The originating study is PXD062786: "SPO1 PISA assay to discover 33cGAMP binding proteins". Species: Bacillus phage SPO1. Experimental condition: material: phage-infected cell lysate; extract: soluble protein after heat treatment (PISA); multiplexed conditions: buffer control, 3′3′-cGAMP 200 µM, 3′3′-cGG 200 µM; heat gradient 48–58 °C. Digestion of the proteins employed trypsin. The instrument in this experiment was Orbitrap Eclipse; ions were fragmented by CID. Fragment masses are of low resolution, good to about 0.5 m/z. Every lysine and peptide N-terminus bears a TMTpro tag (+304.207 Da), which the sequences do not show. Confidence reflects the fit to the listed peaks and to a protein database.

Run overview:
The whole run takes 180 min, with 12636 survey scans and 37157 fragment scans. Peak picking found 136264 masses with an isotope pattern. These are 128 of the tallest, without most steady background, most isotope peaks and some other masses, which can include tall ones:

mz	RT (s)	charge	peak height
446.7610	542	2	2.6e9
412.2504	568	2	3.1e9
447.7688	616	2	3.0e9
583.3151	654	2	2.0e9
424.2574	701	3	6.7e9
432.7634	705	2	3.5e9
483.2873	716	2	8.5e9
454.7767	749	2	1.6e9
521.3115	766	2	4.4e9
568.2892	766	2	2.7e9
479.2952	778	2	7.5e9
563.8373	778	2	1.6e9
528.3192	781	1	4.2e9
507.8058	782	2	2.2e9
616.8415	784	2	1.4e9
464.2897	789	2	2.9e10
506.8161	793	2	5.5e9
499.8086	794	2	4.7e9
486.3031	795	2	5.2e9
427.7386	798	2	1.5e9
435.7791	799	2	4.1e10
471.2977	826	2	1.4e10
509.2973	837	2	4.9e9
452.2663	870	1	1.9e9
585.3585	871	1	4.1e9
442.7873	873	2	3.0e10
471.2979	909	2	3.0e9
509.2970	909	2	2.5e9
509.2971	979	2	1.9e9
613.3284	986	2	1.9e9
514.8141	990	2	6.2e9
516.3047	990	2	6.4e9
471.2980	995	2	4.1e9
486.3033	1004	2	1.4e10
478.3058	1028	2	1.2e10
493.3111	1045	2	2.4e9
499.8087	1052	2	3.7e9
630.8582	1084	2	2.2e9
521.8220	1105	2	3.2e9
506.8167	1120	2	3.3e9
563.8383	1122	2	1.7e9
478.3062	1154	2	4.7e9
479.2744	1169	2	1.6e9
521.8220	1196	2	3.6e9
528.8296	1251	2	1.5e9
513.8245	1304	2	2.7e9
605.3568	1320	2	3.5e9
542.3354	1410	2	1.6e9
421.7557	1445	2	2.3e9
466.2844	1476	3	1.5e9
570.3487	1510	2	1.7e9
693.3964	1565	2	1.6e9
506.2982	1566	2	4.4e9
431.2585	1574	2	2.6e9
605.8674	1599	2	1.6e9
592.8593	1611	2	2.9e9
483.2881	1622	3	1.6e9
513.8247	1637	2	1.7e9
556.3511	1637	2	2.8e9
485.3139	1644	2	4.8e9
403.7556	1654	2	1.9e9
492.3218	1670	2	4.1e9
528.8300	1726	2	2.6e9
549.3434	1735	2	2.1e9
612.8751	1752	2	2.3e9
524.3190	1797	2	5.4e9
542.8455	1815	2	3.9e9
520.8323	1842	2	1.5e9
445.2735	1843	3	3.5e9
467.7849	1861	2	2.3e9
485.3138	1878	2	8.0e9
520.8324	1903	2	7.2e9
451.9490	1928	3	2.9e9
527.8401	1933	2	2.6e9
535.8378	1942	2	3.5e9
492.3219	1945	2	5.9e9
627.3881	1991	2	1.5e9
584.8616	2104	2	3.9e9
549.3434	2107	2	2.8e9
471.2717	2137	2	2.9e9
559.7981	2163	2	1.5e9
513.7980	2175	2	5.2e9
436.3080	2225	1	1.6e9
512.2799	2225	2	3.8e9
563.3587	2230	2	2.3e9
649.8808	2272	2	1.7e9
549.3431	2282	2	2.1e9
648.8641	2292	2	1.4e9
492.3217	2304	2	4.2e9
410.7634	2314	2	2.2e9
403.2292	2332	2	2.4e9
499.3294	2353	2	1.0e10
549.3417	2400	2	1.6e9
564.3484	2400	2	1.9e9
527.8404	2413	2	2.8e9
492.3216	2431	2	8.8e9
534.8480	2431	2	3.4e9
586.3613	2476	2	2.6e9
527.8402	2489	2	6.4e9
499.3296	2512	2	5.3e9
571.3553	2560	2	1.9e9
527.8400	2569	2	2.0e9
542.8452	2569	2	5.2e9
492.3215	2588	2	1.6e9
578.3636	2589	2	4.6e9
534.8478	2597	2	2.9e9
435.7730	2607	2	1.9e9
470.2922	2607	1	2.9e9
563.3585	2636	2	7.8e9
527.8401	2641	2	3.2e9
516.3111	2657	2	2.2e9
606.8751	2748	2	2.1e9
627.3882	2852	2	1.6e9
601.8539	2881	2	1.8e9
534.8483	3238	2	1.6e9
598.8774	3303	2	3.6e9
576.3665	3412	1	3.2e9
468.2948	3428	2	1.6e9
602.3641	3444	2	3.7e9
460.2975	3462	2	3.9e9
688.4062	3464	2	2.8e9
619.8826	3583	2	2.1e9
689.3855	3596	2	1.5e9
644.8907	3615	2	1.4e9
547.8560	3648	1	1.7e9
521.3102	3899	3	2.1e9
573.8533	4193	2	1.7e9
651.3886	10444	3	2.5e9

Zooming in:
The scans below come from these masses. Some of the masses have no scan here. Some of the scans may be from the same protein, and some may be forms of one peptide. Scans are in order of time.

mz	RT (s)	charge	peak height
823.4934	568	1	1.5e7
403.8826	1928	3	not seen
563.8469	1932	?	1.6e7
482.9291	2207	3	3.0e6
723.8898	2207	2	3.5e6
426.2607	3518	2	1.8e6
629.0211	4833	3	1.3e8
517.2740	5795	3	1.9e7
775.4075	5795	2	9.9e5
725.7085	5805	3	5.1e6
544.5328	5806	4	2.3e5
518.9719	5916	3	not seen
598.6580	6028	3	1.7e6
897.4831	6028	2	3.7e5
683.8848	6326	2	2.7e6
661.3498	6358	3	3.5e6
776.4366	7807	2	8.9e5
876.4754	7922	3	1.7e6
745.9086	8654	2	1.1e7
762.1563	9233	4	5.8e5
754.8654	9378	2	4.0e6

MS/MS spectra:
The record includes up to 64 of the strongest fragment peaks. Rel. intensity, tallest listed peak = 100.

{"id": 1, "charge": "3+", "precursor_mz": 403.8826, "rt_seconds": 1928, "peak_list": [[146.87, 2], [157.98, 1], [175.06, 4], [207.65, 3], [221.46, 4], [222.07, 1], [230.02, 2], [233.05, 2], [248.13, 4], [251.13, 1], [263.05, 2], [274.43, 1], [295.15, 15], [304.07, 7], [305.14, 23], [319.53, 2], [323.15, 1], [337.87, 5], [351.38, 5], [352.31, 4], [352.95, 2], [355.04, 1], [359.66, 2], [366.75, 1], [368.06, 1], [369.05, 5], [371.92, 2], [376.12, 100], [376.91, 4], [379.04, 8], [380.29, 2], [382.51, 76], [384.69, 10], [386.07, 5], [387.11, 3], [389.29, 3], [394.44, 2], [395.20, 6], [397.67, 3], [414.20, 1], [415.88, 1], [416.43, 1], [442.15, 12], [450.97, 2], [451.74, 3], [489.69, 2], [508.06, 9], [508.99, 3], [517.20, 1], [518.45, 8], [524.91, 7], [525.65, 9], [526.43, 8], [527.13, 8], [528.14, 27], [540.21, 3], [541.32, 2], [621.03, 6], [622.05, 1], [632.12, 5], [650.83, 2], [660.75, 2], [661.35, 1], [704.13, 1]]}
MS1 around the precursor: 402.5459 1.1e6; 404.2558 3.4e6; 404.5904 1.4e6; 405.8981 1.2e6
First choice: HM[Oxidation]LEGFR (90%)
Peak assignments: [(376.12, "y6-NH3(2+) or y6-H2O(2+)"), (305.14, "y2-NH3"), (295.15, "b2(2+)"), (442.15, "b1"), (384.69, "y6(2+)"), (508.06, "y4"), (379.04, "y3"), (304.07, "y2-H2O"), (175.06, "y1"), (508.99, "y4+i")]

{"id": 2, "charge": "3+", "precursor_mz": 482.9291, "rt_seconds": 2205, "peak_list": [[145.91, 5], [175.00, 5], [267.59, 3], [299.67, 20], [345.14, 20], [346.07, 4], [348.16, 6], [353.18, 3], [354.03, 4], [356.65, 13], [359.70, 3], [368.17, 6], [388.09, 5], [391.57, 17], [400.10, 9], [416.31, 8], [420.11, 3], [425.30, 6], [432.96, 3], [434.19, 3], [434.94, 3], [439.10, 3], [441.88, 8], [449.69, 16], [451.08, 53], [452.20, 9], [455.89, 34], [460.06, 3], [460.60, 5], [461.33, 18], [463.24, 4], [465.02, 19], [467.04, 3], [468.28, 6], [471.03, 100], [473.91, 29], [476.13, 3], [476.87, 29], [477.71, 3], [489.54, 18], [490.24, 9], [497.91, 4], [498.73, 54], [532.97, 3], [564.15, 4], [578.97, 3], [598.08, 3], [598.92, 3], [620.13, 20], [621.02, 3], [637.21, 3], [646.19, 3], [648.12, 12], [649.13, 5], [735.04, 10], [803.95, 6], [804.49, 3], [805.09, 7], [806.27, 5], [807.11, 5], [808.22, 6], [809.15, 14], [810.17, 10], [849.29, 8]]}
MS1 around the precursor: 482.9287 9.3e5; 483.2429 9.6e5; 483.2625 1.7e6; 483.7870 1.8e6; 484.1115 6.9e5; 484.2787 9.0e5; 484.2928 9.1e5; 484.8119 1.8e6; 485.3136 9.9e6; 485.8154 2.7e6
First choice: DIDSNM[Oxidation]K (85%); alternatively none of these (15%)
Peak assignments: [(498.73, "b6(2+)"), (451.08, "y1"), (476.87, "p-H2O(3+)"), (620.13, "a3"), (299.67, "y2(2+)"), (489.54, "b6-H2O(2+)"), (356.65, "y3(2+)"), (648.12, "b3"), (735.04, "b4"), (400.10, "y4(2+)"), (452.20, "y1+i"), (416.31, "b5-H2O(2+)"), (849.29, "b5"), (649.13, "b3+i"), (420.11, "b1"), (598.08, "y2")]

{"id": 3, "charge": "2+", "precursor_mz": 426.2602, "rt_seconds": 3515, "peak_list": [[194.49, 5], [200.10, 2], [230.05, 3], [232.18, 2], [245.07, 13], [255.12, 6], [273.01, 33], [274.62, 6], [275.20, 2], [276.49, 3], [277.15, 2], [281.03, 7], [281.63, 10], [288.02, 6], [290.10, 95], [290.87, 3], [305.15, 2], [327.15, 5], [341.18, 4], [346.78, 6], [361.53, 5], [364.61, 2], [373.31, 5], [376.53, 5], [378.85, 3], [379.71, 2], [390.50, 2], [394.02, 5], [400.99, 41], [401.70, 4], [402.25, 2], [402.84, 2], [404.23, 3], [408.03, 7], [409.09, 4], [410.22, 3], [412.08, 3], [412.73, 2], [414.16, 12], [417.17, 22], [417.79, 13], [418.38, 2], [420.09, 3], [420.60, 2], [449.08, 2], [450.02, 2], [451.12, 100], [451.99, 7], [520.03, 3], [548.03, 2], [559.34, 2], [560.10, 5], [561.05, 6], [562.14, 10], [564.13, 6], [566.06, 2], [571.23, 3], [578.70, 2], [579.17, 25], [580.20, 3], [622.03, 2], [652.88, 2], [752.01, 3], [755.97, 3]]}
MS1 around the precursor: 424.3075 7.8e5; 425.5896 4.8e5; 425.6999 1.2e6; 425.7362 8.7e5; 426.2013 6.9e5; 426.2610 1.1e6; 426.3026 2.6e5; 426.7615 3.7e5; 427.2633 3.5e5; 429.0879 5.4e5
First choice: unassigned

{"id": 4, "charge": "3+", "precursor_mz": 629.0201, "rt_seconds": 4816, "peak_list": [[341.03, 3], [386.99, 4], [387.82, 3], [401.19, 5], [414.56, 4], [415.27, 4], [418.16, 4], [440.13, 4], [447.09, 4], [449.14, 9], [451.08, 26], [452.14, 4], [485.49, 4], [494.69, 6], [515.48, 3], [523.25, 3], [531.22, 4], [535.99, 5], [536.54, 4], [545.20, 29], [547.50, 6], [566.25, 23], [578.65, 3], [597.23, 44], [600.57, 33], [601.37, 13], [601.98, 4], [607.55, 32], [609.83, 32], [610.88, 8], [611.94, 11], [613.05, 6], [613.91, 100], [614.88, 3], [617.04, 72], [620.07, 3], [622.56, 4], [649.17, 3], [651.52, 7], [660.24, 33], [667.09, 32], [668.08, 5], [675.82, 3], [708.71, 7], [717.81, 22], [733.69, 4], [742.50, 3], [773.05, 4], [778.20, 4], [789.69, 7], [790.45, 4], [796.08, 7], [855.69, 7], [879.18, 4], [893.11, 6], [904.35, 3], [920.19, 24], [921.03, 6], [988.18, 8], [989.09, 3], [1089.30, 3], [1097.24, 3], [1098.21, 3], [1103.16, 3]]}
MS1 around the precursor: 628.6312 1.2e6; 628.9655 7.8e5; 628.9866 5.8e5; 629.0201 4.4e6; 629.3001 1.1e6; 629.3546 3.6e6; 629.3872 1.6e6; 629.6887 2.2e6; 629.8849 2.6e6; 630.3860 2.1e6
First choice: LLNQSQTETDK (99%)
Peak assignments: [(617.04, "a3"), (600.57, "b8-H2O(2+)"), (660.24, "b9(2+)"), (667.09, "y3"), (609.83, "b8(2+)"), (545.20, "b7(2+)"), (451.08, "y1"), (566.25, "y2"), (717.81, "b10(2+)"), (611.94, "y8-H2O(2+) or y8-NH3(2+)"), (449.14, "y5(2+)"), (988.18, "b6"), (796.08, "y4"), (668.08, "y3+i"), (778.20, "y4-H2O"), (418.16, "b1"), (452.14, "y1+i"), (531.22, "b2"), (649.17, "y3-H2O"), (989.09, "b6+i"), (1089.30, "b7")]

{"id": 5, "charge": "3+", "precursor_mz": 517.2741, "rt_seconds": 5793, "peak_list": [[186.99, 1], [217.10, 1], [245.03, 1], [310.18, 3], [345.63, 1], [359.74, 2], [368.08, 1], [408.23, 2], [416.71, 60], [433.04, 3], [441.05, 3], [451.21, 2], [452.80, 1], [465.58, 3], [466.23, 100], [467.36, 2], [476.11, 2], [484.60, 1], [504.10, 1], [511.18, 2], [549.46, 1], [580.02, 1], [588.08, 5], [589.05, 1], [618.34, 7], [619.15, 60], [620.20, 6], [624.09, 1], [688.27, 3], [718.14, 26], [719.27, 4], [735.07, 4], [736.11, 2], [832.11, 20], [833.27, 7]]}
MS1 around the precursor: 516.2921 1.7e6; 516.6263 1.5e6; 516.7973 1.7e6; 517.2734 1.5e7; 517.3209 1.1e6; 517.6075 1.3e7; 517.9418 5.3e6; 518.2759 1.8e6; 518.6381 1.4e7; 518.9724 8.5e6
First choice: QADVPFFHER (99%)
Peak assignments: [(466.23, "y7(2+)"), (619.15, "b3"), (416.71, "y6(2+)"), (718.14, "b4 or y5-NH3"), (832.11, "y6"), (833.27, "y6+i"), (620.20, "b3+i"), (588.08, "y4"), (735.07, "y5"), (433.04, "b1"), (441.05, "y3"), (688.27, "b9(2+)"), (476.11, "a2"), (511.18, "p-H2O(3+)"), (736.11, "y5+i"), (589.05, "y4+i")]

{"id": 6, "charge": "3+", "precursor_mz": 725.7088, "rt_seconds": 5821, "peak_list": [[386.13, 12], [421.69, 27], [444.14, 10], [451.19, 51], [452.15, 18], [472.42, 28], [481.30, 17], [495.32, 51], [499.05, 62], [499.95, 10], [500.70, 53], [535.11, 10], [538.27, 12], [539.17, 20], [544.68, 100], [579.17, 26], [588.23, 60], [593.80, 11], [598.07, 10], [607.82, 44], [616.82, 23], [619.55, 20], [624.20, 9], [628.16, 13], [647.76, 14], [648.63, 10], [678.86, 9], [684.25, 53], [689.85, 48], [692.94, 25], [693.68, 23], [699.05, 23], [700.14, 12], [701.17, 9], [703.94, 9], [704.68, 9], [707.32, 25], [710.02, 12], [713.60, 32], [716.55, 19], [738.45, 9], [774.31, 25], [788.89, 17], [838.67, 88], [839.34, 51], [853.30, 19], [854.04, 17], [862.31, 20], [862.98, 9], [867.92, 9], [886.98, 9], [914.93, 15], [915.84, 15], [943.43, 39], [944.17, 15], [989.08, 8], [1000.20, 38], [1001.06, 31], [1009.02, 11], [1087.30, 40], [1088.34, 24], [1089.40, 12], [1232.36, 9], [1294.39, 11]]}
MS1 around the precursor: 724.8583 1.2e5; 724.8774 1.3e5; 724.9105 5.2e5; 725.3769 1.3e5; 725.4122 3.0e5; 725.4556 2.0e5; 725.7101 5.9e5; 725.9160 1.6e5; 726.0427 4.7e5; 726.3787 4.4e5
First choice: HTDIAFVSGPM[Oxidation]AEPINR (99%)
Peak assignments: [(544.68, "b7(2+) or y10(2+)"), (838.67, "b13(2+)"), (499.05, "y4"), (588.23, "b8(2+)"), (500.70, "y9(2+)"), (495.32, "b6(2+)"), (607.82, "b9-H2O(2+)"), (1087.30, "y10"), (943.43, "y8"), (1000.20, "y9"), (472.42, "y8(2+)"), (421.69, "b5(2+)"), (579.17, "b8-H2O(2+)"), (774.31, "b12(2+)"), (616.82, "b9(2+)"), (699.05, "y6"), (944.17, "b15(2+)"), (628.16, "y5"), (386.13, "b4(2+)"), (700.14, "y6+i"), (593.80, "y11(2+)"), (499.95, "y4+i"), (1232.36, "b9")]

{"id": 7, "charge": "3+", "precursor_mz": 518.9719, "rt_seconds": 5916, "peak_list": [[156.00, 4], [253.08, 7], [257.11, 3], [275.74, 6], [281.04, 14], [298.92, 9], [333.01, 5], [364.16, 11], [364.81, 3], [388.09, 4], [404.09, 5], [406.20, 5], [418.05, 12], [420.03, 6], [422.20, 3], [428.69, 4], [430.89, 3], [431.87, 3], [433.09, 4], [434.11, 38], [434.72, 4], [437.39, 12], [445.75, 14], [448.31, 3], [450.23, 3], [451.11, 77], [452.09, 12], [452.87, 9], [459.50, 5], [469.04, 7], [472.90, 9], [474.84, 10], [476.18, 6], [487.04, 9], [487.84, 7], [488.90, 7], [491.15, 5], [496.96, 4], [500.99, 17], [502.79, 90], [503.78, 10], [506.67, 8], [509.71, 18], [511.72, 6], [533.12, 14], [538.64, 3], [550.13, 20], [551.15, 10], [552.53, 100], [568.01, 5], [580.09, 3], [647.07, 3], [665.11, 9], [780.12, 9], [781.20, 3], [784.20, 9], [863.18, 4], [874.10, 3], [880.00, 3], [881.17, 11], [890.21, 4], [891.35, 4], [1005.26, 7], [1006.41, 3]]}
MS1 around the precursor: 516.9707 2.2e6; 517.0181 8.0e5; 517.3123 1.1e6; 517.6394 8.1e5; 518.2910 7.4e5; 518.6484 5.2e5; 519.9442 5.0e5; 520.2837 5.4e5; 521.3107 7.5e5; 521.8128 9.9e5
First choice: VEPPYDVK (98%)
Peak assignments: [(552.53, "b7(2+)"), (502.79, "b6(2+) or y6-H2O(2+)"), (451.11, "y1"), (434.11, "y1-NH3"), (550.13, "y2"), (445.75, "b5(2+)"), (533.12, "b2"), (452.09, "y1+i"), (364.16, "b4(2+)"), (551.15, "y2+i"), (665.11, "y3"), (1005.26, "b6"), (511.72, "y6(2+)"), (404.09, "b1"), (433.09, "y1-H2O"), (890.21, "b5"), (1006.41, "b6+i")]

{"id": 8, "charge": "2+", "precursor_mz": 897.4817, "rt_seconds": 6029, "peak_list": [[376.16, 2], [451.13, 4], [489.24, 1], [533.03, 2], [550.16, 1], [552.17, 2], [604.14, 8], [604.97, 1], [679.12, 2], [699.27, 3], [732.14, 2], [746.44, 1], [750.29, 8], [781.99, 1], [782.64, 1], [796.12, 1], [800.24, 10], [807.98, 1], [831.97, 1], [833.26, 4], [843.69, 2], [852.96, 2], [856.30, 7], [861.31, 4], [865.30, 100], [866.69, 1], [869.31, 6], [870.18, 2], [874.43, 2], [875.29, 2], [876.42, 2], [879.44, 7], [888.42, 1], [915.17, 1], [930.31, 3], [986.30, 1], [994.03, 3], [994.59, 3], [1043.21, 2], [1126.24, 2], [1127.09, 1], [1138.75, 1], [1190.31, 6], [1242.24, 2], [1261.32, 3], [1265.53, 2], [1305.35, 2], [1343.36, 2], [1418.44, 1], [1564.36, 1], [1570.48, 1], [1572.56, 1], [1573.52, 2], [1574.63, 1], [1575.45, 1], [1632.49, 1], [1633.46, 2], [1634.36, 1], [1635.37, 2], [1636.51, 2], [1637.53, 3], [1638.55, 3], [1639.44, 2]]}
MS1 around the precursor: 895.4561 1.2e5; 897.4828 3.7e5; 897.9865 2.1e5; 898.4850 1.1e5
First choice: ALDM[Oxidation]GADTFTK (99%)
Peak assignments: [(800.24, "y4"), (604.14, "b3"), (879.44, "b6"), (1190.31, "y8"), (861.31, "b6-H2O"), (451.13, "y1"), (699.27, "y3"), (552.17, "y2"), (376.16, "b1"), (604.97, "b3+i")]

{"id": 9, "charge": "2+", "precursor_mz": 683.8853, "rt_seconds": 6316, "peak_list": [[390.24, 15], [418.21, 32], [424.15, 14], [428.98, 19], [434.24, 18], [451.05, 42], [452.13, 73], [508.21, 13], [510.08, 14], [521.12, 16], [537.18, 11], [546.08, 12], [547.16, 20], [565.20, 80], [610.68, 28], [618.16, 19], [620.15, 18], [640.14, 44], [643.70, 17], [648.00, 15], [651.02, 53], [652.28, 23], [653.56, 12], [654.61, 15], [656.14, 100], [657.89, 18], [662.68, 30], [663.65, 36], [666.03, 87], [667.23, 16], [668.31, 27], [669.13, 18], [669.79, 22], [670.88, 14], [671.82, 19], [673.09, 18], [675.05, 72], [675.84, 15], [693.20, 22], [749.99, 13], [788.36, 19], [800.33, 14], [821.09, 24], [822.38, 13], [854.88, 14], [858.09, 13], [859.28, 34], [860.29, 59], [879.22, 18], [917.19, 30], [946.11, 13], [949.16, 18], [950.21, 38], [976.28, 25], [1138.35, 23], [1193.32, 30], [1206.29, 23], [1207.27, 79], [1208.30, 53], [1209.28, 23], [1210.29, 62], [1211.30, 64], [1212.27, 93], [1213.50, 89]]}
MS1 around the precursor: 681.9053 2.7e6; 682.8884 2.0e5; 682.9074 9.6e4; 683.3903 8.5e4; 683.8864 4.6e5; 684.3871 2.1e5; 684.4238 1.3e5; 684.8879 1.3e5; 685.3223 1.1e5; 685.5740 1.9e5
First choice: LQEIQFER (90%)
Peak assignments: [(675.05, "p-H2O(2+)"), (451.05, "y3"), (418.21, "b1"), (821.09, "y6"), (788.36, "b4"), (949.16, "y7"), (390.24, "a1"), (546.08, "b2")]

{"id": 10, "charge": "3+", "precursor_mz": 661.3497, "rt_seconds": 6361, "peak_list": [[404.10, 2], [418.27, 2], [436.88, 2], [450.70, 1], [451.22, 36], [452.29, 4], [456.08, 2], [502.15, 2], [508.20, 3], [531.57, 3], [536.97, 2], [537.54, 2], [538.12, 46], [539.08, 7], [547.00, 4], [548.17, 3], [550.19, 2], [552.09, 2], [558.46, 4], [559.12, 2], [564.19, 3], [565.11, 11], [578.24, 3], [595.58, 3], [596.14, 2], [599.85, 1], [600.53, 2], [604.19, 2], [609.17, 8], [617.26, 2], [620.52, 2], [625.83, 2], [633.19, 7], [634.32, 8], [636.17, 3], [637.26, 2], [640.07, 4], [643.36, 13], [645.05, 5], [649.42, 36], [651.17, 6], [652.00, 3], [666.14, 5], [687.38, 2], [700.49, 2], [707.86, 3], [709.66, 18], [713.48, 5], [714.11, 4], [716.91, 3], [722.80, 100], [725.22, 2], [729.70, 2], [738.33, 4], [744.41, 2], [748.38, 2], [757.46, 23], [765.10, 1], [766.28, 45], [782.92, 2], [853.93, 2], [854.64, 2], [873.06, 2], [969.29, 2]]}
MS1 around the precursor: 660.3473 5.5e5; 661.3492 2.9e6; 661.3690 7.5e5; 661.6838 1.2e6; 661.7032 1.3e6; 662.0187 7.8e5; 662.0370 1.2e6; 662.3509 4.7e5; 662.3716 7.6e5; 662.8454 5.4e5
First choice: VSSFEDM[Oxidation]TNLSK (99%)
Peak assignments: [(722.80, "b10(2+)"), (538.12, "y2"), (766.28, "b11(2+)"), (451.22, "y1"), (757.46, "b11-H2O(2+)"), (565.11, "y7(2+)"), (609.17, "b8(2+)"), (539.08, "y2+i"), (651.17, "y3"), (666.14, "b9(2+)"), (452.29, "y1+i"), (652.00, "y3+i"), (578.24, "b3")]

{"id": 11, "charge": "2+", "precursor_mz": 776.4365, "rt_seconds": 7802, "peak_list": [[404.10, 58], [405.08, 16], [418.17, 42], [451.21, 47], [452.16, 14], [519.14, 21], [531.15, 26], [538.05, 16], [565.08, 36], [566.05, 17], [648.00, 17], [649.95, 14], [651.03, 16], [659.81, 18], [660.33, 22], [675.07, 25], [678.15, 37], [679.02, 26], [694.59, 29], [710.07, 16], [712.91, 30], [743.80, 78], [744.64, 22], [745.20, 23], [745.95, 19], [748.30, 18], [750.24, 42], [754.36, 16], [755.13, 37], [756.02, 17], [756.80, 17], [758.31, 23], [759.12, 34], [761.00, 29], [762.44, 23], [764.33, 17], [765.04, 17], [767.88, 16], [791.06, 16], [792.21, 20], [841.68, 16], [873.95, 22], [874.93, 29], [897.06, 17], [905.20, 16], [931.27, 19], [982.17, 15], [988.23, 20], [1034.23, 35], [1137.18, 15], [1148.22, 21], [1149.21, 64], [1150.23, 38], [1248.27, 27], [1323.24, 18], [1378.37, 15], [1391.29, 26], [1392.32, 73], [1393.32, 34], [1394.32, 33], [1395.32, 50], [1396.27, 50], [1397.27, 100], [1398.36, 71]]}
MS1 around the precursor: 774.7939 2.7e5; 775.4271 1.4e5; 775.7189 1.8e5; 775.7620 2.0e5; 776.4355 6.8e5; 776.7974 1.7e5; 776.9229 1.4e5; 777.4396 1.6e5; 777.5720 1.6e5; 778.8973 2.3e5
First choice: PYIILEDQTR (99%)
Peak assignments: [(404.10, "y3"), (678.15, "b3"), (565.08, "b2"), (761.00, "y6"), (519.14, "y4"), (648.00, "y5"), (566.05, "b2+i"), (405.08, "y3+i"), (791.06, "b4")]

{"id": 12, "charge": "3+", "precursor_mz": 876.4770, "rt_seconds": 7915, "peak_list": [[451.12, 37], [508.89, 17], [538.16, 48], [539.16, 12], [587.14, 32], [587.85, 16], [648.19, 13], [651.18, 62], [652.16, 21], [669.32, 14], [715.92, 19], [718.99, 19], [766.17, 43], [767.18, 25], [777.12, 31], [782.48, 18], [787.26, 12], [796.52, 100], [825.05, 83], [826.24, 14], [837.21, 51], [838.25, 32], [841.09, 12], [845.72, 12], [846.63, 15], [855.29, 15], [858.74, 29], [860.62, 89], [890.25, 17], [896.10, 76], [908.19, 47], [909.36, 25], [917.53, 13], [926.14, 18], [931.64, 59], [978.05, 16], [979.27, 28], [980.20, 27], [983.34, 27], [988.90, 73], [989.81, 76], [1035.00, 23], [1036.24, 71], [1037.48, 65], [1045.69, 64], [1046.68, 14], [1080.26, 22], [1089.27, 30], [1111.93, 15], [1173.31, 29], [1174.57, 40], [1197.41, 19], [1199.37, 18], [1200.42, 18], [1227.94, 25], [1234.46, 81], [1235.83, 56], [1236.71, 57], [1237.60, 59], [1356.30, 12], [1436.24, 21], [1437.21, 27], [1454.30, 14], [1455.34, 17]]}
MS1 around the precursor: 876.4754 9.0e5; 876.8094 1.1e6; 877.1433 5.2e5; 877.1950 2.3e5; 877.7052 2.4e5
First choice: TIEELSGYGTVHGAAADLSK (99%)
Peak assignments: [(796.52, "b12(2+)"), (860.62, "b14(2+)"), (825.05, "b13(2+)"), (896.10, "b15(2+)"), (988.90, "b17(2+)"), (1036.24, "y8"), (1045.69, "b18(2+)"), (651.18, "y3"), (931.64, "b16(2+)"), (837.21, "y5"), (538.16, "y2"), (908.19, "y6"), (766.17, "y4"), (451.12, "y1"), (587.14, "y9(2+)"), (838.25, "y5+i"), (777.12, "b4"), (1089.27, "b19(2+)"), (1173.31, "y9"), (979.27, "y7"), (909.36, "y6+i"), (767.18, "y4+i"), (652.16, "y3+i"), (715.92, "y12(2+)"), (1197.41, "b8"), (926.14, "y16(2+)"), (890.25, "b5"), (1111.93, "y19(2+)"), (669.32, "b10-H2O(2+)"), (648.19, "b3"), (787.26, "b12-H2O(2+)"), (539.16, "y2+i")]

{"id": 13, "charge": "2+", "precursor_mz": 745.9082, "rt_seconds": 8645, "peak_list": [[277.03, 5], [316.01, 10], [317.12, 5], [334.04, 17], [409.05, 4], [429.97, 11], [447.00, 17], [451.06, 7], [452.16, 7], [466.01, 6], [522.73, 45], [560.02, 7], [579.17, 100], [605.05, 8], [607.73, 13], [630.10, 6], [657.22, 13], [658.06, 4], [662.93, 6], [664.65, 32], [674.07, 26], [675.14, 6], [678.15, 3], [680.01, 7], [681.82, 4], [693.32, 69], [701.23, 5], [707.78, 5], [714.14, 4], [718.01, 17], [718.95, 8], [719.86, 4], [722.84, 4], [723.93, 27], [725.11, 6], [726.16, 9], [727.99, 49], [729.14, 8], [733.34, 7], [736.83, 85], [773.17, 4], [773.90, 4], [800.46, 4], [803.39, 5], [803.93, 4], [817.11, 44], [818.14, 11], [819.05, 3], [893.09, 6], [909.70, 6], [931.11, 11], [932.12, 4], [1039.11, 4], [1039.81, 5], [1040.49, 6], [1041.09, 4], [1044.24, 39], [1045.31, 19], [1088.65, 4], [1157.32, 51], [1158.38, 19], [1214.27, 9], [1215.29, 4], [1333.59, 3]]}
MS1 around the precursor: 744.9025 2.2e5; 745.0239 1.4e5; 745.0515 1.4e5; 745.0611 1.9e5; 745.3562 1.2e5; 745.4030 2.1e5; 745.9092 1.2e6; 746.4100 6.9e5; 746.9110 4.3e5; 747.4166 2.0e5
First choice: GGGEIVNLLGNGS (99%)
Peak assignments: [(736.83, "p-H2O(2+)"), (1157.32, "b9"), (817.11, "b6"), (1044.24, "b8"), (674.07, "y7"), (1158.38, "b9+i"), (1045.31, "b8+i"), (718.01, "b5"), (334.04, "a1 or y4"), (447.00, "y5"), (931.11, "b7"), (429.97, "y5-NH3"), (818.14, "b6+i"), (1214.27, "b10"), (605.05, "b4"), (718.95, "b5+i"), (560.02, "y6"), (675.14, "y7+i"), (773.17, "y8"), (932.12, "b7+i"), (1215.29, "b10+i")]

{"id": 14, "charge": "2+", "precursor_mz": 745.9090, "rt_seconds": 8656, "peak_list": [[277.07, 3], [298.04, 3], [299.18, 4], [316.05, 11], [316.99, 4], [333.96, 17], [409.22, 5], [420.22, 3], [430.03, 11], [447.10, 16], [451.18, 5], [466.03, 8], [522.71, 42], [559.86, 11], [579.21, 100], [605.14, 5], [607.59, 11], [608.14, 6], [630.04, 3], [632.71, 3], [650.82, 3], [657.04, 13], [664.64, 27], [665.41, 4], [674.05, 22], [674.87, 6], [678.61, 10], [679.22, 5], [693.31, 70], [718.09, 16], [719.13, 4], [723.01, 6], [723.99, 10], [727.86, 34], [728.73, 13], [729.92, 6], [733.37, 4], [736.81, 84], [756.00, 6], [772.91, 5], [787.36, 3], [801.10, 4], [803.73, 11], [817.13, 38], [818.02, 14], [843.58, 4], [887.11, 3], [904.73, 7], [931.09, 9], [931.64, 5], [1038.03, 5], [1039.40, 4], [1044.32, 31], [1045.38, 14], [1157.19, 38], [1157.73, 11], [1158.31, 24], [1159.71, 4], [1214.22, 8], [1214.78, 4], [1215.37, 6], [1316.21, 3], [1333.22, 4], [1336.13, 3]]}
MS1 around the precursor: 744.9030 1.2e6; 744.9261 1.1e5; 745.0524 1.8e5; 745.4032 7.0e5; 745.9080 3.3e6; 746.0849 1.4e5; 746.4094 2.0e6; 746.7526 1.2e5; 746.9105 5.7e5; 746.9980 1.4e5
Same precursor as scan 13 and at about the same time. The peaks in common include scan 13's b5, b6, b7, b8, b9, y5, y6 and y7.
First choice: GGGEIVNLLGNGS (99%)
Peak assignments: [(736.81, "p-H2O(2+)"), (817.13, "b6"), (1157.19, "b9"), (1044.32, "b8"), (674.05, "y7"), (333.96, "y4 or a1"), (447.10, "y5"), (718.09, "b5"), (818.02, "b6+i"), (1045.38, "b8+i"), (657.04, "y7-NH3"), (559.86, "y6"), (430.03, "y5-NH3"), (931.09, "b7"), (674.87, "y7+i"), (605.14, "b4"), (719.13, "b5+i")]

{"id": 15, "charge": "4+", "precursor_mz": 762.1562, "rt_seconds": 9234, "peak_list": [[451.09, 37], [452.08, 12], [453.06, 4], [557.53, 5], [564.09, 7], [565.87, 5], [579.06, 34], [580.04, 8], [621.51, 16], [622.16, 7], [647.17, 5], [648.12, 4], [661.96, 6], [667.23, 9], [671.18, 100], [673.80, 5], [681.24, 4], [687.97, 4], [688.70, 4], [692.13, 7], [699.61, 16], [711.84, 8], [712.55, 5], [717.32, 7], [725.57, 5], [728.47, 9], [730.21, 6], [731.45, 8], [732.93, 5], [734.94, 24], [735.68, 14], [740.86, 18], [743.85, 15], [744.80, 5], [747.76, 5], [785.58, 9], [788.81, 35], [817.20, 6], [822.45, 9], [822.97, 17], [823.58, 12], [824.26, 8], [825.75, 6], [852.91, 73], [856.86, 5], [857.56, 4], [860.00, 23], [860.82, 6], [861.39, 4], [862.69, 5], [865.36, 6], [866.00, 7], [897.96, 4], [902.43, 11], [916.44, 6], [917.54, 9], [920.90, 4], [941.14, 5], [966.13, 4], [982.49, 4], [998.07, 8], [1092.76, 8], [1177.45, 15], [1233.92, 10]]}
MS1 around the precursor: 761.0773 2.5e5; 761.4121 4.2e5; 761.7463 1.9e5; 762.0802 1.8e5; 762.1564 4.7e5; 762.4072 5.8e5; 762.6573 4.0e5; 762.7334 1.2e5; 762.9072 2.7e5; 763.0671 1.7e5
First choice: M[Oxidation]YLEEQQVGAGGEIQLTDAIQK (99%)
Peak assignments: [(671.18, "b8(2+)"), (852.91, "y14(2+)"), (451.09, "y1"), (788.81, "y12(2+)"), (579.06, "y2"), (1177.45, "b19(2+)"), (902.43, "y15(2+)"), (1233.92, "b20(2+)"), (728.47, "b3"), (667.23, "y9(2+)"), (824.26, "y13(2+)"), (580.04, "y2+i"), (856.86, "b13(2+)"), (861.39, "y5-NH3")]

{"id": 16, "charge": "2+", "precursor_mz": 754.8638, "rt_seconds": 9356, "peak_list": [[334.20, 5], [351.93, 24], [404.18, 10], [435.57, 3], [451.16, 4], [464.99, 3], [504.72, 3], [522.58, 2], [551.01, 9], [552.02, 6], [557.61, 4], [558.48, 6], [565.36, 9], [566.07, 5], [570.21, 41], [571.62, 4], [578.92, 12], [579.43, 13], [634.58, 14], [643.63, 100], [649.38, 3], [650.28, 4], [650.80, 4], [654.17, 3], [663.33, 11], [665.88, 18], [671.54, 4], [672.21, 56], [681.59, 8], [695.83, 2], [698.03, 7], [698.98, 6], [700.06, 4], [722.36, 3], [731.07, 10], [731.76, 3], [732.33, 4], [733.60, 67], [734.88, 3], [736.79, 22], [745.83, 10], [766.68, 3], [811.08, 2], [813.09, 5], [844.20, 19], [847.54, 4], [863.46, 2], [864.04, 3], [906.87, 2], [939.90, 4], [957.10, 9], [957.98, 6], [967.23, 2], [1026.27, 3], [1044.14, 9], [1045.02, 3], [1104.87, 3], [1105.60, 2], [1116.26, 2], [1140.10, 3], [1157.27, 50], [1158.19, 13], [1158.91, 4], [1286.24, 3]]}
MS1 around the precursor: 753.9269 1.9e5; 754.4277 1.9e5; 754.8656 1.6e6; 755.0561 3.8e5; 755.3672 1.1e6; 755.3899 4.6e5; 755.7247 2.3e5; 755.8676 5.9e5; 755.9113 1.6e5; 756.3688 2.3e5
First choice: VM[Oxidation]FDGSSIEGF (99%)
Peak assignments: [(1157.27, "b8"), (351.93, "y3"), (1158.19, "b8+i"), (745.83, "p-H2O(2+)"), (404.18, "b1"), (1044.14, "b7"), (957.10, "b6"), (551.01, "b2"), (698.03, "b3"), (957.98, "b6+i"), (813.09, "b4"), (464.99, "y4"), (1286.24, "b9"), (1045.02, "b7+i"), (1026.27, "b7-H2O"), (811.08, "y8")]

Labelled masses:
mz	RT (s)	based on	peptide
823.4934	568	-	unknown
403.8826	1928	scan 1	HM[Oxidation]LEGFR
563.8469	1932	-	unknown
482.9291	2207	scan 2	DIDSNM[Oxidation]K
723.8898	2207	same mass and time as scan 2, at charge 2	DIDSNM[Oxidation]K
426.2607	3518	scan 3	unknown
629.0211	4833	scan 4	LLNQSQTETDK
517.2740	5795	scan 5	QADVPFFHER
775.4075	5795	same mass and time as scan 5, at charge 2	QADVPFFHER
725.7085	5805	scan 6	HTDIAFVSGPM[Oxidation]AEPINR
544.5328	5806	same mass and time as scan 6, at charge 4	HTDIAFVSGPM[Oxidation]AEPINR
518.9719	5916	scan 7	VEPPYDVK
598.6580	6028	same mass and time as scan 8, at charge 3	ALDM[Oxidation]GADTFTK
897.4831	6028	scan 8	ALDM[Oxidation]GADTFTK
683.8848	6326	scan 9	LQEIQFER
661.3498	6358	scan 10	VSSFEDM[Oxidation]TNLSK
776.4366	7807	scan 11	PYIILEDQTR
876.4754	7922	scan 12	TIEELSGYGTVHGAAADLSK
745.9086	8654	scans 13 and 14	GGGEIVNLLGNGS
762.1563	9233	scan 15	M[Oxidation]YLEEQQVGAGGEIQLTDAIQK
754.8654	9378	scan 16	VM[Oxidation]FDGSSIEGF